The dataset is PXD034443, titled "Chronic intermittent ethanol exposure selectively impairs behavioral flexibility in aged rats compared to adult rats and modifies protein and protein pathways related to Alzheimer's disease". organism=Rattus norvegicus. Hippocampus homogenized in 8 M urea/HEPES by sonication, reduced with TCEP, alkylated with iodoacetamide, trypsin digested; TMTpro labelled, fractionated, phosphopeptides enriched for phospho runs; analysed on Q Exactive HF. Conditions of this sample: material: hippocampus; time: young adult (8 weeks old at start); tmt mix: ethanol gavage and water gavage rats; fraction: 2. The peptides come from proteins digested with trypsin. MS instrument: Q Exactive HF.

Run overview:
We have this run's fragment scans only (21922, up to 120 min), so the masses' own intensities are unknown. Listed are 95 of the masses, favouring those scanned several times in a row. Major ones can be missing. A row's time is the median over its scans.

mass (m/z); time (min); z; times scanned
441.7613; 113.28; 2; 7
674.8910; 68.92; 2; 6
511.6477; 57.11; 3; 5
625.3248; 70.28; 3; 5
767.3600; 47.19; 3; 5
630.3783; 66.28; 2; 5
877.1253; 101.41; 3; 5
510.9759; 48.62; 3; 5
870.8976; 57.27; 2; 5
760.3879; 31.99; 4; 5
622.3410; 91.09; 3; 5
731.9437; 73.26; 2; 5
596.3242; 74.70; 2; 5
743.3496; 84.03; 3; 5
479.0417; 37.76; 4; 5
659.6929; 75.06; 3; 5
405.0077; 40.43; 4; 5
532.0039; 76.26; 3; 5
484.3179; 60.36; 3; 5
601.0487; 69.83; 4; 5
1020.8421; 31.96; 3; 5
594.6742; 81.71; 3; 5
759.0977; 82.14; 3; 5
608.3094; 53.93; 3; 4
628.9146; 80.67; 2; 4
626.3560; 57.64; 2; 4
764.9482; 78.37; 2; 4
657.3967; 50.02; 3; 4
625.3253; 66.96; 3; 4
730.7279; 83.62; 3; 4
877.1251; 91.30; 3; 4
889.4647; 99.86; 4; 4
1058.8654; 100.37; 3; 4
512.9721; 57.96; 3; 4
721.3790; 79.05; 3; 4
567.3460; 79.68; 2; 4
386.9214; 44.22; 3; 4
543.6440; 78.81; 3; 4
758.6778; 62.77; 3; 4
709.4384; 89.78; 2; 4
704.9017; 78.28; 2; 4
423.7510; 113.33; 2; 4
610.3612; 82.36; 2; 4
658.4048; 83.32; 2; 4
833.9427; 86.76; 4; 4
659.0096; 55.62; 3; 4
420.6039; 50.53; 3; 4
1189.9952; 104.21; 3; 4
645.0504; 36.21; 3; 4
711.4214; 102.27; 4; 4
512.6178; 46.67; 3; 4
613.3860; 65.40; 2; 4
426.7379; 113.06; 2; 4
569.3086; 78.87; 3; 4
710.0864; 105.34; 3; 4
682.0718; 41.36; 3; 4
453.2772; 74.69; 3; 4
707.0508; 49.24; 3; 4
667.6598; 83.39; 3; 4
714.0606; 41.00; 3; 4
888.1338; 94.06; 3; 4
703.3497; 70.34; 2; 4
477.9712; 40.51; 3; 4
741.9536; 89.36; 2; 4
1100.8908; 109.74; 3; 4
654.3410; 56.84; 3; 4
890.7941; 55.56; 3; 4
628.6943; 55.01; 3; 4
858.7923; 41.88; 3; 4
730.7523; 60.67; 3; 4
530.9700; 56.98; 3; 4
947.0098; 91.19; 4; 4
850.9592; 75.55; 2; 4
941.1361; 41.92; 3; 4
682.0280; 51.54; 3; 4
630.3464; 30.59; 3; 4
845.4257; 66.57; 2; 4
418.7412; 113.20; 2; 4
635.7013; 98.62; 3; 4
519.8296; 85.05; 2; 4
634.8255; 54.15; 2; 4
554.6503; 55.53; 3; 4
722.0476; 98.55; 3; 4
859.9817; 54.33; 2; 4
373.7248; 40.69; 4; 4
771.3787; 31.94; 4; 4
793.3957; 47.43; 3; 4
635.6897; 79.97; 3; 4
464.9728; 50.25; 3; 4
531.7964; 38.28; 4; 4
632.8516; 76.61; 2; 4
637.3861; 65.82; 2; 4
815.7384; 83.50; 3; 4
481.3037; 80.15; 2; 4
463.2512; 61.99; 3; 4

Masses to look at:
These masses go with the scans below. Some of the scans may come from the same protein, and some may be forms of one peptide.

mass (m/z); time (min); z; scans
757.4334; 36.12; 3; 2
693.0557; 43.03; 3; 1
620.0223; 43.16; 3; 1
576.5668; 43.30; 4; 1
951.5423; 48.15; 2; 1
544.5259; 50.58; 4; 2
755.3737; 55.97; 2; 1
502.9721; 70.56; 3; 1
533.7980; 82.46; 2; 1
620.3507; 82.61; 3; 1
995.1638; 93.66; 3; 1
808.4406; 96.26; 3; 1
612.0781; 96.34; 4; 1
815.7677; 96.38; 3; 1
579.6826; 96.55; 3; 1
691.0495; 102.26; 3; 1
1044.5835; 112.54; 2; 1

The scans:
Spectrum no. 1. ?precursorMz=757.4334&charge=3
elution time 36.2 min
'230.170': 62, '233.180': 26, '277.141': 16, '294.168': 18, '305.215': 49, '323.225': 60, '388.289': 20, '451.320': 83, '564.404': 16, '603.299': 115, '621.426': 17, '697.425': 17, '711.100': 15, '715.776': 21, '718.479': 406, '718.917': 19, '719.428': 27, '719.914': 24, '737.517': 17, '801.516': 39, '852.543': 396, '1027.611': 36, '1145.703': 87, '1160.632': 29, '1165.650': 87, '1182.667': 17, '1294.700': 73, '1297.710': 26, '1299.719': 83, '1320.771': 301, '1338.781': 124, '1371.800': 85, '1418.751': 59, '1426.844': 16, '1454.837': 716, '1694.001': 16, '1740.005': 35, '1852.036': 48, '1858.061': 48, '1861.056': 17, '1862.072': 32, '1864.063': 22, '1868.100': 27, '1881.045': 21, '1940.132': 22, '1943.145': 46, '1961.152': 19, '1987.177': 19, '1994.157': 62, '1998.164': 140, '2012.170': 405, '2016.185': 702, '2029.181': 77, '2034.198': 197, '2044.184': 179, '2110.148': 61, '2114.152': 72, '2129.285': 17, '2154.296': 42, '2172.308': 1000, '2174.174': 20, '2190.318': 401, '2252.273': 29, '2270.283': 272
Assignment: [TMTpro]-K[TMTpro]DHRPET[Phospho]PGIK[TMTpro]
Estimated confidence: secure
Could also be: none
Protein: Pleckstrin and Sec7 domain containing 3 (Psd3, A0A8I5Y8H6)
Fragment ions:
451.32  y1
564.40  y2
621.43  y3
718.48  y4
1418.75  y9
737.52  b1
852.54  b2
1145.70  b4
1371.80  b6
801.52  y5-H3PO4
1027.61  y7-H3PO4
1320.77  y9-H3PO4
1454.84  b7-H3PO4
2270.28  p
305.22  intact tag

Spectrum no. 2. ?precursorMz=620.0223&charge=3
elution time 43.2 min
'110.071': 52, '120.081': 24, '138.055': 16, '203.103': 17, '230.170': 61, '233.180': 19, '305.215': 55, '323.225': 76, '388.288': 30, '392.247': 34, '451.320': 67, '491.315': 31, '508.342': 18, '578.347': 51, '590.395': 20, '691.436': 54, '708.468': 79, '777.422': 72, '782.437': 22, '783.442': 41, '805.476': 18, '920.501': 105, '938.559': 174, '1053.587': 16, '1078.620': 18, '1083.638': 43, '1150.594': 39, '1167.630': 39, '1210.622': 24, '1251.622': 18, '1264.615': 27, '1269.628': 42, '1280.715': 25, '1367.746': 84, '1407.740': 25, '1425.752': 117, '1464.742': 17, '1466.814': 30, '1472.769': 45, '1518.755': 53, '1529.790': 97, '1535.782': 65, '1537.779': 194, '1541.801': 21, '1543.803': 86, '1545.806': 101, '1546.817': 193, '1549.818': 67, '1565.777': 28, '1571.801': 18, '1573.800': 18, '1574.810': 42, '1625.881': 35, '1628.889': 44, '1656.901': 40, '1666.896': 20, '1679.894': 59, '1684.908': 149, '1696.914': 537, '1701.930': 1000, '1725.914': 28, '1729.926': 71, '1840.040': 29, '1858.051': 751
Assignment: [TMTpro]-SVSLNDTETRK[TMTpro]
Estimated confidence: secure
Could also be: none
Protein: Vesicle-associated membrane protein-associated protein A (Vapa, Q9Z270)
Fragment ions:
451.32  y1
708.47  y3
938.56  y5
1053.59  y6
1167.63  y7
1280.72  y8
1367.75  y9
1466.81  y10
392.25  b1
491.32  b2
578.35  b3
691.44  b4
805.48  b5
920.50  b6
1150.59  b8
1407.74  b10
590.40  y2-NH3
1858.05  p
305.22  intact tag

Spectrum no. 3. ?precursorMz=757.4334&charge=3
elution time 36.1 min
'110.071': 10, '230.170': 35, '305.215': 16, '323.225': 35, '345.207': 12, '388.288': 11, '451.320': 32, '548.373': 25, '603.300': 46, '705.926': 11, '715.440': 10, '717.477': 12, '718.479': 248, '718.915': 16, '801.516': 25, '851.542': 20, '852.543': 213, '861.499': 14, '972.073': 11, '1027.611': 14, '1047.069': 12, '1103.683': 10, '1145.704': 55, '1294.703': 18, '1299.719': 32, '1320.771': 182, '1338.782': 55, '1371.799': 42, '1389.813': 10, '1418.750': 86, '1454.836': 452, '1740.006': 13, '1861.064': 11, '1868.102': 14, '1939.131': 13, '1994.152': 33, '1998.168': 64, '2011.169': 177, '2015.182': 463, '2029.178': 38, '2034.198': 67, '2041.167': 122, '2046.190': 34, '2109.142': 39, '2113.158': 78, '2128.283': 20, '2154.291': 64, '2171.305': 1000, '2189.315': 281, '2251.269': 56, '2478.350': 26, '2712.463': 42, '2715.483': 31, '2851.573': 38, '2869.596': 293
The same precursor as scan 1 and at about the same time. Recurring here: that scan's b2, b4, b6, y1, y4 and y9.
Assignment: [TMTpro]-K[TMTpro]DHRPET[Phospho]PGIK[TMTpro]
Estimated confidence: secure
Could also be: none
Protein: Pleckstrin and Sec7 domain containing 3 (Psd3, A0A8I5Y8H6)
Fragment ions:
451.32  y1
718.48  y4
1418.75  y9
852.54  b2
1145.70  b4
1371.80  b6
801.52  y5-H3PO4
1027.61  y7-H3PO4
1320.77  y9-H3PO4
1454.84  b7-H3PO4
861.50  b10-H3PO4^2
110.07  H immonium
305.22  intact tag

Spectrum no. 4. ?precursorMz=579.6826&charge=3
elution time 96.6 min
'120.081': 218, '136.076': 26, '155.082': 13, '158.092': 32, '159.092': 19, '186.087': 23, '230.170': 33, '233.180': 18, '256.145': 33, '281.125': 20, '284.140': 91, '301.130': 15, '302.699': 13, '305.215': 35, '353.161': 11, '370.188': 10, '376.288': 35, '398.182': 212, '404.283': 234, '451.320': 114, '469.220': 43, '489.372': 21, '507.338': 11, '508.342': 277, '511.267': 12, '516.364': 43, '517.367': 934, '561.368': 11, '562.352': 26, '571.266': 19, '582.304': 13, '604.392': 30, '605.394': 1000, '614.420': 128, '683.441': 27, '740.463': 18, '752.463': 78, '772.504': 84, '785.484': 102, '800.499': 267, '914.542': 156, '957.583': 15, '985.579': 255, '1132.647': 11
Assignment: [TMTpro]-VLPWNAFPGK[TMTpro]
Estimated confidence: secure
Could also be: none
Protein: Myelin proteolipid protein (Plp1, P60203)
Fragment ions:
451.32  y1
508.34  y2
605.39  y3
752.46  y4
404.28  b1
517.37  b2
614.42  b3
800.50  b4
914.54  b5
985.58  b6
1132.65  b7
376.29  a1
489.37  a2
772.50  a4
957.58  a6
155.08  PG internal
158.09  NA-CO internal
186.09  NA internal
256.15  PW-CO internal
284.14  PW internal
301.13  WN internal
398.18  PWN internal
469.22  PWNA internal
511.27  LPWN internal
120.08  F immonium
159.09  W immonium
305.22  intact tag

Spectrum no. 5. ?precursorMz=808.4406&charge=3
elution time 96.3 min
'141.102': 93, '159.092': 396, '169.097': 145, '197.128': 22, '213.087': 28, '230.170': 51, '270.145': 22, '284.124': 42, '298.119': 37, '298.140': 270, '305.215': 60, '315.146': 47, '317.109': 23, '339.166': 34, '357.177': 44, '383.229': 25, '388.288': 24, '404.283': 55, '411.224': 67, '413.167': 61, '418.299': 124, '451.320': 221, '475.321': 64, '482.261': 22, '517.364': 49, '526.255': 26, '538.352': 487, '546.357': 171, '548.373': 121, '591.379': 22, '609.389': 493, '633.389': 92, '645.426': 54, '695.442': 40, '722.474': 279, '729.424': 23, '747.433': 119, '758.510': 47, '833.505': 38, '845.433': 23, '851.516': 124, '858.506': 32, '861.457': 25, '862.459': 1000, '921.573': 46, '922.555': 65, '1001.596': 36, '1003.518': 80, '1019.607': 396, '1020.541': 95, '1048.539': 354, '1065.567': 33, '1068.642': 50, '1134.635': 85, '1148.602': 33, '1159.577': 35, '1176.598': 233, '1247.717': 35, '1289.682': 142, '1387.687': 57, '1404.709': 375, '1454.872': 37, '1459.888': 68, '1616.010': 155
Assignment: [TMTpro]-LGASNDWQLDPAELASK[TMTpro]
Estimated confidence: secure
Could also be: none
Protein: Kynurenine--oxoglutarate transaminase 1 (Kyat1, Q08415)
Fragment ions:
451.32  y1
538.35  y2
609.39  y3
722.47  y4
851.52  y5
922.56  y6
1019.61  y7
1134.64  y8
1247.72  y9
1003.52  y16^2
418.30  b1
475.32  b2
546.36  b3
633.39  b4
747.43  b5
862.46  b6
1048.54  b7
1176.60  b8
1289.68  b9
1404.71  b10
591.38  y3-H2O
833.51  y5-H2O
1001.60  y7-H2O
729.42  b5-H2O
845.43  b6-NH3
1159.58  b8-NH3
1387.69  b10-NH3
1020.54  a7
1148.60  a8
141.10  PA-CO internal
169.10  PA internal
213.09  DP internal
284.12  DPA internal
298.14  PAE internal
315.15  WQ internal
317.11  SND internal
357.18  QLD internal
411.22  PAEL internal
413.17  DPAE internal
482.26  PAELA internal
159.09  W immonium
305.22  intact tag

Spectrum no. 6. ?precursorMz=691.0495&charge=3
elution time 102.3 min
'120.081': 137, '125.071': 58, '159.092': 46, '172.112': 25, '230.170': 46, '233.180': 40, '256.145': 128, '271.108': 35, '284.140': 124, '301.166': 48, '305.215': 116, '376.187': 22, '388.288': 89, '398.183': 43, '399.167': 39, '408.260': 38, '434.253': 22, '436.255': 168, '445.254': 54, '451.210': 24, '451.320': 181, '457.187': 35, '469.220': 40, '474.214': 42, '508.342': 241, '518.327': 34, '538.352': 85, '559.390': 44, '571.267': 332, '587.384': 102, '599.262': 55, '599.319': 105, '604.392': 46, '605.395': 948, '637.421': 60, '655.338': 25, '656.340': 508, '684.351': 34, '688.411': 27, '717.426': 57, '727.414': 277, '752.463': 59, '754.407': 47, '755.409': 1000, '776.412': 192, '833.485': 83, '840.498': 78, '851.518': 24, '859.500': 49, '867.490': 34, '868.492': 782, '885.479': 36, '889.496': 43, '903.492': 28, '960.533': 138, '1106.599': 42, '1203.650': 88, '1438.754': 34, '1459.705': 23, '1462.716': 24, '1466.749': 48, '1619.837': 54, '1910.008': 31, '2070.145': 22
Against scan 4, this peptide measures about 334.10 Da heavier. The peaks in common include scan 4's y1, y2, y3 and y4. Moved by the same mass: that scan's b7 to 1466.75 (b10 here).
Assignment: [TMTpro]-MYGVLPWN[Ammonia-loss]AFPGK[TMTpro]
Estimated confidence: favoured
Could also be: none
Protein: Myelin proteolipid protein (Plp1, P60203), if the peptide is right
Fragment ions:
451.32  y1
508.34  y2
605.40  y3
752.46  y4
1106.60  y7
1203.65  y8
436.26  b1
599.32  b2
656.34  b3
755.41  b4
868.49  b5
1466.75  b10
587.38  y3-H2O
903.49  y6-NH3
408.26  a1
727.41  a4
840.50  a5
1438.75  a10
256.15  PW-CO internal
284.14  PW internal
599.26  PWN[Ammonia-loss]AF internal
120.08  F immonium
159.09  W immonium
305.22  intact tag

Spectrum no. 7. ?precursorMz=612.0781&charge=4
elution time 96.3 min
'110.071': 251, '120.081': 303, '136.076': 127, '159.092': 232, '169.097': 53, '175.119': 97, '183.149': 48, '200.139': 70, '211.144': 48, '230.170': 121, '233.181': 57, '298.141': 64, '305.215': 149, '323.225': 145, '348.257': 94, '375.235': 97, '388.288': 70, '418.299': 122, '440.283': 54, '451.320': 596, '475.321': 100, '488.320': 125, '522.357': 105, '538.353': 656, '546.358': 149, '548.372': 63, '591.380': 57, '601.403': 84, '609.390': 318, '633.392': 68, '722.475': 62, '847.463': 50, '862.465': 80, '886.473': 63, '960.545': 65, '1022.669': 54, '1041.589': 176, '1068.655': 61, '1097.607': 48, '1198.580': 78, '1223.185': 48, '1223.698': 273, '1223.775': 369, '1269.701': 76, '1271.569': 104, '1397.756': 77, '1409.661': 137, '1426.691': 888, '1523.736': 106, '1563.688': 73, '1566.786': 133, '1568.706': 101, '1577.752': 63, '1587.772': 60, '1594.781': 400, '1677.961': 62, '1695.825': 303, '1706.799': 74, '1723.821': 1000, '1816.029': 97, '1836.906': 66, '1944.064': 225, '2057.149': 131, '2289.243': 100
Against scan 5, the neutral mass is about 21.98 Da heavier. Shared peaks include scan 5's b2, b3, b4, b6, y1, y2, y3 and y4. Shifted by that mass: scan 5's b10 to 1426.69, y9 to 1269.70.
Assignment: [TMTpro]-LGASNDWQLDPAELASK[TMTpro] and a sodium ion in place of a proton (+21.982 Da), position not fixed by the fragments
Estimated confidence: probable
Could also be: none
Protein: Kynurenine--oxoglutarate transaminase 1 (Kyat1, Q08415)
Fragment ions:
451.32  y1
538.35  y2
609.39  y3
722.48  y4
1269.70  y9
1397.76  y10
418.30  b1
475.32  b2
546.36  b3
633.39  b4
862.47  b6
1426.69  b10
1523.74  b11
1594.78  b12
1723.82  b13
1836.91  b14
591.38  y3-H2O
1409.66  b10-NH3
1577.75  b12-NH3
1706.80  b13-NH3
1566.79  a12
1695.83  a13
169.10  PA internal
298.14  PAE internal
159.09  W immonium
305.22  intact tag

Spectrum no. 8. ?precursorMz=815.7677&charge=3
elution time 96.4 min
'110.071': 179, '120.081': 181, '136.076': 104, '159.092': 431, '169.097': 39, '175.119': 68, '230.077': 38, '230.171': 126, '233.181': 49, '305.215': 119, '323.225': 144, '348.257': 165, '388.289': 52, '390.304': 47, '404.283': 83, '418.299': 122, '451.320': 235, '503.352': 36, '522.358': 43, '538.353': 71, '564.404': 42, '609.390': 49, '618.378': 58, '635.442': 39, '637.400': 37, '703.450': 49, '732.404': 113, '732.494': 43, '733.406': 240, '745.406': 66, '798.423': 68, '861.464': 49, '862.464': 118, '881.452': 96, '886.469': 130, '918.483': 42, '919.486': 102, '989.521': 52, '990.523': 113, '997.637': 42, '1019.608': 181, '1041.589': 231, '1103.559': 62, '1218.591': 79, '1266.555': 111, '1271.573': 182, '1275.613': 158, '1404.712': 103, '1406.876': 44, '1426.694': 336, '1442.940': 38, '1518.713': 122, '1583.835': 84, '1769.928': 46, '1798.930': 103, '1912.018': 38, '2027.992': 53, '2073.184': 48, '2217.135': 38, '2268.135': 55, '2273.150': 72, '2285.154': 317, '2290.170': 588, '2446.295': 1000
Assignment: [TMTpro]-LGASNDWQLDPAELASK[TMTpro], carrying a sodium ion in place of a proton (+21.982 Da) at an undetermined site
Estimated confidence: uncertain
Could also be: none
Protein: Kynurenine--oxoglutarate transaminase 1 (Kyat1, Q08415), if the peptide is right
Fragment ions:
451.32  y1
538.35  y2
609.39  y3
1019.61  y7
1583.84  y11
2027.99  y16
418.30  b1
862.46  b6
1426.69  b10
390.30  a1
159.09  W immonium
305.22  intact tag

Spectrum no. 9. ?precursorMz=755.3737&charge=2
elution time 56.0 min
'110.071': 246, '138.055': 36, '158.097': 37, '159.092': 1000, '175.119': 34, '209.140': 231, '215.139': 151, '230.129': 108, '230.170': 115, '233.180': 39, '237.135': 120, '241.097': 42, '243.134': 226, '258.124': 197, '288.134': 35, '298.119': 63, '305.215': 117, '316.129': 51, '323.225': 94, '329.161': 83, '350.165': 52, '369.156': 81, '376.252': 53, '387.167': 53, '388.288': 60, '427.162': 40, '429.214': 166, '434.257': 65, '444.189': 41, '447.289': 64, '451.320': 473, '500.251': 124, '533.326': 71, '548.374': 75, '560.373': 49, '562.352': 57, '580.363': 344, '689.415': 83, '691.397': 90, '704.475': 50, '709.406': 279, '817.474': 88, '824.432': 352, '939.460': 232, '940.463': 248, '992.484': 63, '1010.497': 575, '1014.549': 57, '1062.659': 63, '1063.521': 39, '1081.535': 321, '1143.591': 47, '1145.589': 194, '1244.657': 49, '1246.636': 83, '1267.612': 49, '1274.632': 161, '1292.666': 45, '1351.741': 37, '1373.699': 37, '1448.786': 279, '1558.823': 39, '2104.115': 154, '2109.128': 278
Assignment: LEWAADDEEK[TMTpro]
Estimated confidence: secure
Could also be: none
Protein: Pleckstrin and Sec7 domain containing 3 (Psd3, A0A8I5Y8H6)
Fragment ions:
451.32  y1
580.36  y2
709.41  y3
824.43  y4
939.46  y5
1010.50  y6
1081.54  y7
1267.61  y8
243.13  b2
429.21  b3
500.25  b4
562.35  y2-H2O
691.40  y3-H2O
992.48  y6-H2O
1063.52  y7-H2O
215.14  a2
230.13  WA-CO internal
258.12  WA internal
288.13  EW-CO internal
298.12  EW-H2O internal
316.13  EW internal
329.16  WAA internal
369.16  EWA-H2O internal
387.17  EWA internal
444.19  WAAD internal
159.09  W immonium
305.22  intact tag
940.46  y5 M+1

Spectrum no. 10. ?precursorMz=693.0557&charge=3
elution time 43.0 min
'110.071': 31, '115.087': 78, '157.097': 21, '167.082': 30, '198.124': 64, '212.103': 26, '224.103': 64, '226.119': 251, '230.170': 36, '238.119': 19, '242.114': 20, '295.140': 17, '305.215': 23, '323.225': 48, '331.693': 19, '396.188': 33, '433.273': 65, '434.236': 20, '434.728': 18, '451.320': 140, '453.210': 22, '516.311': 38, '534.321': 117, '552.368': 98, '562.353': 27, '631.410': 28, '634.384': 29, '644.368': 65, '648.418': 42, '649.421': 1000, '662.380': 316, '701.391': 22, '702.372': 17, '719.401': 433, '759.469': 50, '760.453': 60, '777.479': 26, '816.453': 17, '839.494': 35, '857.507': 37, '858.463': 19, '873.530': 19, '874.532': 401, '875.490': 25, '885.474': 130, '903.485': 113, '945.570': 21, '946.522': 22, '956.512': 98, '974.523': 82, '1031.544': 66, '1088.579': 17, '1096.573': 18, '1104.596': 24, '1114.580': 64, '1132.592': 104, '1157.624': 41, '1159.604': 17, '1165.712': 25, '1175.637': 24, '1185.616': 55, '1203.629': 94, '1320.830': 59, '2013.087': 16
Assignment: [TMTpro]-GATQGPSAGTAPQPTK[TMTpro]
Estimated confidence: secure
Could also be: none
Protein: Zinc finger protein 830 (Znf830, Q3MHS2)
Fragment ions:
451.32  y1
552.37  y2
649.42  y3
777.48  y4
874.53  y5
945.57  y6
858.46  y15^2
433.27  b2
534.32  b3
662.38  b4
719.40  b5
816.45  b6
903.49  b7
974.52  b8
1031.54  b9
1132.59  b10
1203.63  b11
631.41  y3-H2O
759.47  y4-H2O
760.45  y4-NH3
857.51  y5-NH3
516.31  b3-H2O
644.37  b4-H2O
701.39  b5-H2O
702.37  b5-NH3
885.47  b7-H2O
956.51  b8-H2O
1114.58  b10-H2O
1185.62  b11-H2O
634.38  a4
875.49  a7
946.52  a8
1104.60  a10
1175.64  a11
198.12  PQ-CO internal
224.10  GPS-H2O internal
226.12  PQ internal
242.11  GPS internal
305.22  intact tag

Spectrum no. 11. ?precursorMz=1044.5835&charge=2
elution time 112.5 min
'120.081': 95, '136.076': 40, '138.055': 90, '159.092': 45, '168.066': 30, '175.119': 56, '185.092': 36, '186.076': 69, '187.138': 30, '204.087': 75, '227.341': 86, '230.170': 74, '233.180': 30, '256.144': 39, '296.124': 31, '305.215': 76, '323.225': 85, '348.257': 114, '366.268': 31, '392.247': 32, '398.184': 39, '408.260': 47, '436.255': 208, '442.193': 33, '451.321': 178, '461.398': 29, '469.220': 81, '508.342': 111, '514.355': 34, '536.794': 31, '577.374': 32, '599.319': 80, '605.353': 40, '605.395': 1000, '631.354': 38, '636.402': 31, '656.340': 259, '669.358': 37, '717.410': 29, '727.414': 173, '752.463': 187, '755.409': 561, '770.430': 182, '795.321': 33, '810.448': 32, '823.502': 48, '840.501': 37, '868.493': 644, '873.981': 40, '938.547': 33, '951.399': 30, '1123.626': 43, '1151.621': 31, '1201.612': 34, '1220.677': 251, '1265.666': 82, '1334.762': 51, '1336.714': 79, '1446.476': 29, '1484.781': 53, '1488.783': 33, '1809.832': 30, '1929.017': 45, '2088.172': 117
Compared with scan 4, the neutral mass is about 351.13 Da heavier. Recurring here: scan 4's y1, y2, y3 and y4. Moved by the same mass: that scan's b1 to 755.41 (b4 here), b2 to 868.49 (b5 here), b4 to 1151.62 (b7 here), b5 to 1265.67 (b8 here), b6 to 1336.71 (b9 here).
Assignment: [TMTpro]-MYGVLPWNAFPGK[TMTpro]
Estimated confidence: secure
Could also be: none
Protein: Myelin proteolipid protein (Plp1, P60203)
Fragment ions:
451.32  y1
508.34  y2
605.40  y3
752.46  y4
823.50  y5
1123.63  y7
1220.68  y8
436.26  b1
599.32  b2
656.34  b3
755.41  b4
868.49  b5
1151.62  b7
1265.67  b8
1336.71  b9
408.26  a1
727.41  a4
840.50  a5
2088.17  p
398.18  PWN internal
469.22  PWNA internal
120.08  F immonium
136.08  Y immonium
159.09  W immonium
305.22  intact tag

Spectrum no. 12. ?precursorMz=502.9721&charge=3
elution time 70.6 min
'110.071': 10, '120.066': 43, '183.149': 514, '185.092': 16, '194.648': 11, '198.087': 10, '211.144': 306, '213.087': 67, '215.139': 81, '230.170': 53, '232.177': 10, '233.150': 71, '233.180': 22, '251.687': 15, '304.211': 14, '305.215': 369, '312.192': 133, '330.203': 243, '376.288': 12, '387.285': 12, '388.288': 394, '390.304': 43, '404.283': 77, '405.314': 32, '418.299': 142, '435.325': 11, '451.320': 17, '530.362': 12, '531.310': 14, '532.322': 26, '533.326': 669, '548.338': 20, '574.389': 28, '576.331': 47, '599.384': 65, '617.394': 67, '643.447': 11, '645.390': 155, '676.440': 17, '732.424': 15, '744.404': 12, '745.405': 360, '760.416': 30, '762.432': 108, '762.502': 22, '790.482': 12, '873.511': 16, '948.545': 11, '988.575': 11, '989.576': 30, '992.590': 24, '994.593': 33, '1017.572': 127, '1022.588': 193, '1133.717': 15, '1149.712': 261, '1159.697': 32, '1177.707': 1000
Assignment: [TMTpro]-LDPDK[TMTpro]PLT
Estimated confidence: secure
Could also be: none
Protein: Acyl-coenzyme A thioesterase THEM4 (Them4, Q566R0)
Fragment ions:
120.07  y1
233.15  y2
330.20  y3
762.50  y4
418.30  b1
533.33  b2
745.41  b4
1177.71  b5
215.14  y2-H2O
312.19  y3-H2O
1159.70  b5-H2O
390.30  a1
1149.71  a5
183.15  PL-CO internal
185.09  DP-CO internal
211.14  PL internal
213.09  DP internal
530.36  K[TMTpro]P internal
548.34  DK[TMTpro] internal
643.45  K[TMTpro]PL internal
645.39  PDK[TMTpro] internal
760.42  DPDK[TMTpro] internal
305.22  intact tag

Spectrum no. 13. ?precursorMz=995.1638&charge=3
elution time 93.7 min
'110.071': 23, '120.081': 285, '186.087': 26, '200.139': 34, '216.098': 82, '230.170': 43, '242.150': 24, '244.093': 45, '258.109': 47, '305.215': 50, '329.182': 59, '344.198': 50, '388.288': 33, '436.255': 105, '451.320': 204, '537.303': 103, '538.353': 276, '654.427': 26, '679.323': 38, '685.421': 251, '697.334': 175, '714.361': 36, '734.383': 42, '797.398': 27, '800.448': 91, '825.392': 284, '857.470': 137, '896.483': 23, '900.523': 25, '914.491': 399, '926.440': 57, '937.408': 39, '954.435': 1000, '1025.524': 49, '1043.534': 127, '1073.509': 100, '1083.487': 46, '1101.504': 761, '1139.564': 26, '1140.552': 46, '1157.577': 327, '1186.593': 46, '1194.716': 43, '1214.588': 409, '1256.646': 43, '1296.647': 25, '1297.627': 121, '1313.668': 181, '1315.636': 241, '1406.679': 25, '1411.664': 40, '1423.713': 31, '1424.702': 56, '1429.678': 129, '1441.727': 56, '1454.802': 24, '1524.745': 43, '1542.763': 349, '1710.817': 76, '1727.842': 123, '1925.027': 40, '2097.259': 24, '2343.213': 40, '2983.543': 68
Assignment: [TMTpro]-MTC[Carbamidomethyl]QEFITNLQGVNEGGDFSK[TMTpro]
Estimated confidence: secure
Could also be: none
Protein: Pleckstrin and Sec7 domain containing 3 (Psd3, A0A8I5Y8H6)
Fragment ions:
451.32  y1
538.35  y2
685.42  y3
800.45  y4
857.47  y5
914.49  y6
1043.53  y7
1157.58  y8
1256.65  y9
1313.67  y10
1441.73  y11
436.26  b1
537.30  b2
697.33  b3
825.39  b4
954.44  b5
1101.50  b6
1214.59  b7
1315.64  b8
1429.68  b9
1542.76  b10
1727.84  b12
896.48  y6-H2O
1025.52  y7-H2O
1139.56  y8-H2O
1140.55  y8-NH3
1296.65  y10-NH3
1423.71  y11-H2O
1424.70  y11-NH3
679.32  b3-H2O
937.41  b5-NH3
1083.49  b6-H2O
1297.63  b8-H2O
1411.66  b9-H2O
1524.75  b10-H2O
1710.82  b12-NH3
797.40  a4
926.44  a5
1073.51  a6
1186.59  a7
186.09  QG internal
216.10  TN internal
242.15  LQ internal
244.09  NE internal
258.11  QE internal
329.18  ITN internal
120.08  F immonium
305.22  intact tag

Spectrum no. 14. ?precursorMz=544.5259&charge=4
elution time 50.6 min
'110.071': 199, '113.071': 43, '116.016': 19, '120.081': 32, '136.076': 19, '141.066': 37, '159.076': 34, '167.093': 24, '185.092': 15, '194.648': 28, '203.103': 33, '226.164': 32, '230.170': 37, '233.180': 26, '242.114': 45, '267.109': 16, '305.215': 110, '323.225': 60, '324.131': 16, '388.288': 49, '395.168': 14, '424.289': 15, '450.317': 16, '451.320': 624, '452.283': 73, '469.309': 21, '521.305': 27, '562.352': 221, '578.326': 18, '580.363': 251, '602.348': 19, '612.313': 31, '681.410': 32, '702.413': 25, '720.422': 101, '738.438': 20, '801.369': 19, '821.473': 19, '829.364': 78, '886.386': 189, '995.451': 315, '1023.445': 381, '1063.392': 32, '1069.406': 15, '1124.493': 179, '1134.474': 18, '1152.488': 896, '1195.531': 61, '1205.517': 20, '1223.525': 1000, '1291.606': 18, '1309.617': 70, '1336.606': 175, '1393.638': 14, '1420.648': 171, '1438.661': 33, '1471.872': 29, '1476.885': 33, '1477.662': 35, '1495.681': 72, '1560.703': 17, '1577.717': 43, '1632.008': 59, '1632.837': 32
Assignment: [TMTpro]-FC[Carbamidomethyl]GC[Carbamidomethyl]GHEALTGTEK[TMTpro]
Estimated confidence: secure
Could also be: none
Protein: Myelin proteolipid protein (Plp1, P60203)
Fragment ions:
451.32  y1
226.16  y1^2
580.36  y2
681.41  y3
738.44  y4
452.28  b1
612.31  b2
829.36  b4
886.39  b5
1023.45  b6
1152.49  b7
1223.53  b8
1336.61  b9
562.35  y2-H2O
720.42  y4-H2O
821.47  y5-H2O
1134.47  b7-H2O
1205.52  b8-H2O
1577.72  b12-H2O
424.29  a1
801.37  a4
995.45  a6
1124.49  a7
1195.53  a8
141.07  TG-H2O internal
159.08  TG internal
267.11  HE internal
324.13  GHE internal
395.17  GHEA internal
110.07  H immonium
120.08  F immonium
305.22  intact tag

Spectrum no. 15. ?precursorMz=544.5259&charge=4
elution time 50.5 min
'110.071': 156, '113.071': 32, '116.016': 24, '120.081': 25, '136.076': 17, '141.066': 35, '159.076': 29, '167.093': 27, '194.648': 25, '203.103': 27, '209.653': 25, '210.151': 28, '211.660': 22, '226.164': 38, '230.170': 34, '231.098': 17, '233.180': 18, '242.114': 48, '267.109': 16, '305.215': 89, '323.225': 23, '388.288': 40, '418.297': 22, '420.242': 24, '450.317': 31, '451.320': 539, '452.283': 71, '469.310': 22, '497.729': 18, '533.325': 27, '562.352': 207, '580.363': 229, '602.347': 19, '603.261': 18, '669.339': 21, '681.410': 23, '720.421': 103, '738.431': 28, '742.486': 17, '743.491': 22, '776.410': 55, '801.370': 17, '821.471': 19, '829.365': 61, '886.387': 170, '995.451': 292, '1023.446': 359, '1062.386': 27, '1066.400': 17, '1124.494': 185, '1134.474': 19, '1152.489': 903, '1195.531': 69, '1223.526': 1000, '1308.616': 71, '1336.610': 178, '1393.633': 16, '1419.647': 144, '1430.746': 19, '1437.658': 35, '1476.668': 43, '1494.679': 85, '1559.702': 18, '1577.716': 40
Same precursor as scan 14 and at about the same time. The peaks in common include that scan's b7, b8, b9, y1, y1^2, y2, y3 and y4.
Assignment: [TMTpro]-FC[Carbamidomethyl]GC[Carbamidomethyl]GHEALTGTEK[TMTpro]
Estimated confidence: secure
Could also be: none
Protein: Myelin proteolipid protein (Plp1, P60203)
Fragment ions:
451.32  y1
226.16  y1^2
580.36  y2
681.41  y3
738.43  y4
420.24  y5^2
452.28  b1
669.34  b3
829.37  b4
886.39  b5
1023.45  b6
1152.49  b7
1223.53  b8
1336.61  b9
1437.66  b10
1494.68  b11
562.35  y2-H2O
720.42  y4-H2O
821.47  y5-H2O
1134.47  b7-H2O
603.26  b8-H2O^2
1419.65  b10-H2O
1476.67  b11-H2O
1577.72  b12-H2O
801.37  a4
995.45  a6
1124.49  a7
1195.53  a8
1308.62  a9
141.07  TG-H2O internal
159.08  TG internal
203.10  TE-CO internal
231.10  TE internal
267.11  HE internal
110.07  H immonium
120.08  F immonium
305.22  intact tag

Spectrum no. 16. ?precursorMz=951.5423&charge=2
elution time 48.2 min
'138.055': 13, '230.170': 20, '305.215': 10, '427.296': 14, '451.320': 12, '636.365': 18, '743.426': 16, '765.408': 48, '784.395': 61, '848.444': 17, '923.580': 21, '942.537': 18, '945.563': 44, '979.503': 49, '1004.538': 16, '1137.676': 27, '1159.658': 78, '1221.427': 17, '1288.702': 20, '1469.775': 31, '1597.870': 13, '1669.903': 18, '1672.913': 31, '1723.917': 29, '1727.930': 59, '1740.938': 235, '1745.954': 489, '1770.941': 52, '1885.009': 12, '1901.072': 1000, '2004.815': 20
Assignment: [TMTpro]-AK[TMTpro]DVDEYK[TMTpro] plus a sodium ion in place of a proton (+21.982 Da), site not determined
Estimated confidence: uncertain
Could also be: none
Protein: Pleckstrin and Sec7 domain containing 3 (Psd3, A0A8I5Y8H6), if the peptide is right
Fragment ions:
451.32  y1
743.43  y3
979.50  y5
923.58  b3
1159.66  b5
1288.70  b6
942.54  p-H2O^2
305.22  intact tag

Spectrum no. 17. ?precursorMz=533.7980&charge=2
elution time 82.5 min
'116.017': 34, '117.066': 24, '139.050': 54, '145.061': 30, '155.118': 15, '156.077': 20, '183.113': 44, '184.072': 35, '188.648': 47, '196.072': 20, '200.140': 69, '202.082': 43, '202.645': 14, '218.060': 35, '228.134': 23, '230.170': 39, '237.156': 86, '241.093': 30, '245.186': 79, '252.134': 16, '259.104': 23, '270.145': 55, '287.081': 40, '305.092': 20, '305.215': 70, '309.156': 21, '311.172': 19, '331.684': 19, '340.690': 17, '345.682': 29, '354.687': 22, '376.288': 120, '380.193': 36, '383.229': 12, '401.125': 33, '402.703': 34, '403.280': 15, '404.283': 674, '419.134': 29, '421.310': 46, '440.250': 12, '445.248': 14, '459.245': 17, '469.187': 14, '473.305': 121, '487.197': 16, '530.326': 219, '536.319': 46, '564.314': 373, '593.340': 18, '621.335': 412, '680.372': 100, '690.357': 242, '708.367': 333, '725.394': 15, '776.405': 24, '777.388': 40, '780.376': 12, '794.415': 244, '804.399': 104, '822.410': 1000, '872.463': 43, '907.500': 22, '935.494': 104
Assignment: [TMTpro]-VC[Carbamidomethyl]GSNLL
Estimated confidence: secure
Could also be: none
Protein: Myelin proteolipid protein (Plp1, P60203)
Fragment ions:
245.19  y2
404.28  b1
564.31  b2
621.34  b3
708.37  b4
822.41  b5
935.49  b6
690.36  b4-H2O
804.40  b5-H2O
376.29  a1
536.32  a2
593.34  a3
680.37  a4
794.42  a5
907.50  a6
117.07  GS-CO internal
145.06  GS internal
184.07  SN-H2O internal
200.14  NL-CO internal
202.08  SN internal
218.06  C[Carbamidomethyl]G internal
228.13  NL internal
241.09  GSN-H2O internal
259.10  GSN internal
287.08  C[Carbamidomethyl]GS-H2O internal
305.09  C[Carbamidomethyl]GS internal
419.13  C[Carbamidomethyl]GSN internal
305.22  intact tag

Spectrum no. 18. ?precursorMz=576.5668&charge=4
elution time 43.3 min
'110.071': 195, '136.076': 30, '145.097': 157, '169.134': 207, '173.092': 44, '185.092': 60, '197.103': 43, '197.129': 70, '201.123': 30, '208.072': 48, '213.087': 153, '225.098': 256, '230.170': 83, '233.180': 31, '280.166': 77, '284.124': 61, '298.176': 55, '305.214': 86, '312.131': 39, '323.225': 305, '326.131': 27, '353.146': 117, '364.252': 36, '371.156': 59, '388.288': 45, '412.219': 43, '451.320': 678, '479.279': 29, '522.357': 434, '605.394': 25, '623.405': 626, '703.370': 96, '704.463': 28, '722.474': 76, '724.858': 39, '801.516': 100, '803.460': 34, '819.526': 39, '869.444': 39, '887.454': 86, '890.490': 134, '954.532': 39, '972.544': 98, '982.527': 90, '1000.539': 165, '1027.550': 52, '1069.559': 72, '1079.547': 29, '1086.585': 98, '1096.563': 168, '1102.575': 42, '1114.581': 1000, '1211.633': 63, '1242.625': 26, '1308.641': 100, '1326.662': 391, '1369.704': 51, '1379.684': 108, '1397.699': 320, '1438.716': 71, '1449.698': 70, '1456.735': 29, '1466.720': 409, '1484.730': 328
Assignment: [TMTpro]-SHSSPSLNPDASPVTAK[TMTpro]
Estimated confidence: secure
Could also be: none
Protein: Pleckstrin and Sec7 domain containing 3 (Psd3, A0A8I5Y8H6)
Fragment ions:
451.32  y1
522.36  y2
623.41  y3
722.47  y4
819.53  y5
703.37  b4
887.45  b6
1000.54  b7
1114.58  b8
1211.63  b9
1326.66  b10
1397.70  b11
1484.73  b12
605.39  y3-H2O
704.46  y4-H2O
801.52  y5-H2O
869.44  b6-H2O
982.53  b7-H2O
1096.56  b8-H2O
1308.64  b10-H2O
1379.68  b11-H2O
1466.72  b12-H2O
364.25  a1
972.54  a7
1086.59  a8
1369.70  a11
1456.74  a12
145.10  TA-CO internal
169.13  PV-CO internal
173.09  TA internal
185.09  SP internal
197.10  HS-CO internal
197.13  PV internal
201.12  SL internal
213.09  PD internal
225.10  HS internal
280.17  PSL-H2O internal
284.12  PDA internal
298.18  PSL internal
312.13  HSS internal
371.16  PDAS internal
412.22  PSLN internal
110.07  H immonium
305.21  intact tag

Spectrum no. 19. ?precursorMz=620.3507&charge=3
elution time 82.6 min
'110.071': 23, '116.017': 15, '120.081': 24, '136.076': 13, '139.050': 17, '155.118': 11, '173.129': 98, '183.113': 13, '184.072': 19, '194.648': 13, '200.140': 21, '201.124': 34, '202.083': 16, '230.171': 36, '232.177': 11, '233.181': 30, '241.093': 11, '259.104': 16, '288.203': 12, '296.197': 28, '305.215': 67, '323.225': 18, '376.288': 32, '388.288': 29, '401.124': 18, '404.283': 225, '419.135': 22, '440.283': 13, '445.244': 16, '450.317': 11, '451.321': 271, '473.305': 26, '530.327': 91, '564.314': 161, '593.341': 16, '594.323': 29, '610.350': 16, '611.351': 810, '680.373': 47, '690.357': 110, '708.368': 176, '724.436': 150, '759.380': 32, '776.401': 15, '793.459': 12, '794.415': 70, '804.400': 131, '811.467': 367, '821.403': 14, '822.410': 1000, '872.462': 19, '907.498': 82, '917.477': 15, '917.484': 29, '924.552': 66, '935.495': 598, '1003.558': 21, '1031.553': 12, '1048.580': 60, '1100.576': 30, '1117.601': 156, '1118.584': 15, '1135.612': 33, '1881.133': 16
Compared with scan 17, this peptide measures about 792.45 Da heavier. Shared peaks include scan 17's b1, b2, b4, b5 and b6.
Assignment: [TMTpro]-VC[Carbamidomethyl]GSNLLSIC[Carbamidomethyl]K[TMTpro]
Estimated confidence: secure
Could also be: none
Protein: Myelin proteolipid protein (Plp1, P60203)
Fragment ions:
451.32  y1
611.35  y2
724.44  y3
811.47  y4
924.55  y5
404.28  b1
564.31  b2
708.37  b4
822.41  b5
935.50  b6
1048.58  b7
1135.61  b8
594.32  y2-NH3
793.46  y4-H2O
690.36  b4-H2O
804.40  b5-H2O
917.48  b6-H2O
1031.55  b7-NH3
1117.60  b8-H2O
1118.58  b8-NH3
376.29  a1
593.34  a3
680.37  a4
794.42  a5
907.50  a6
173.13  LS-CO internal
183.11  LS-H2O internal
184.07  SN-H2O internal
201.12  LS internal
202.08  SN internal
241.09  GSN-H2O internal
259.10  GSN internal
419.14  C[Carbamidomethyl]GSN internal
305.22  intact tag

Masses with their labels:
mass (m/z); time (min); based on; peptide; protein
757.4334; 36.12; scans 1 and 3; [TMTpro]-K[TMTpro]DHRPET[Phospho]PGIK[TMTpro]; Psd3
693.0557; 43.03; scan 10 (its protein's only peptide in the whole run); [TMTpro]-GATQGPSAGTAPQPTK[TMTpro]; Znf830 (rests on one peptide)
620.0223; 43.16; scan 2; [TMTpro]-SVSLNDTETRK[TMTpro]; Vapa
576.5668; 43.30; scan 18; [TMTpro]-SHSSPSLNPDASPVTAK[TMTpro]; Psd3
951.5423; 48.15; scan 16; [TMTpro]-AK[TMTpro]DVDEYK[TMTpro], carrying a sodium ion in place of a proton (+21.982 Da) at an undetermined site (only a guess); Psd3, if the peptide is right
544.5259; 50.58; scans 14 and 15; [TMTpro]-FC[Carbamidomethyl]GC[Carbamidomethyl]GHEALTGTEK[TMTpro]; Plp1
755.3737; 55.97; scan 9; LEWAADDEEK[TMTpro]; Psd3
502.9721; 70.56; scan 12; [TMTpro]-LDPDK[TMTpro]PLT; Them4
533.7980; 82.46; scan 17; [TMTpro]-VC[Carbamidomethyl]GSNLL; Plp1
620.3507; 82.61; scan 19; [TMTpro]-VC[Carbamidomethyl]GSNLLSIC[Carbamidomethyl]K[TMTpro]; Plp1
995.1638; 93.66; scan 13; [TMTpro]-MTC[Carbamidomethyl]QEFITNLQGVNEGGDFSK[TMTpro]; Psd3
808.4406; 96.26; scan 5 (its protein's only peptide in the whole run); [TMTpro]-LGASNDWQLDPAELASK[TMTpro]; Kyat1 (rests on one peptide)
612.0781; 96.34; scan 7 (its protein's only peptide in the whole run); [TMTpro]-LGASNDWQLDPAELASK[TMTpro] + a sodium ion in place of a proton (+21.982 Da) (site open); Kyat1 (rests on one peptide)
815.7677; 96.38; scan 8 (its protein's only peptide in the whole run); [TMTpro]-LGASNDWQLDPAELASK[TMTpro], carrying a sodium ion in place of a proton (+21.982 Da) at an undetermined site (only a guess); Kyat1, if the peptide is right (rests on one peptide)
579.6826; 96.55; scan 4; [TMTpro]-VLPWNAFPGK[TMTpro]; Plp1
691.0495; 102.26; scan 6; [TMTpro]-MYGVLPWN[Ammonia-loss]AFPGK[TMTpro] (uncertain); Plp1, if the peptide is right
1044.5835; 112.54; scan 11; [TMTpro]-MYGVLPWNAFPGK[TMTpro]; Plp1

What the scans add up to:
- Scans 1, 3, 9, 13 and 18: 4 peptides of Pleckstrin and Sec7 domain containing 3 (Psd3, A0A8I5Y8H6). These scans cover residues 949-969, 984-993, 1257-1273 and 1282-1292 of its 1296 residues. Scan 16 may belong here too.
- Scans 4, 11, 14, 15, 17 and 19: 5 peptides of Myelin proteolipid protein (Plp1, P60203). These scans cover residues 32-45 and 206-229 of its 277 residues. Scan 6 may belong here too.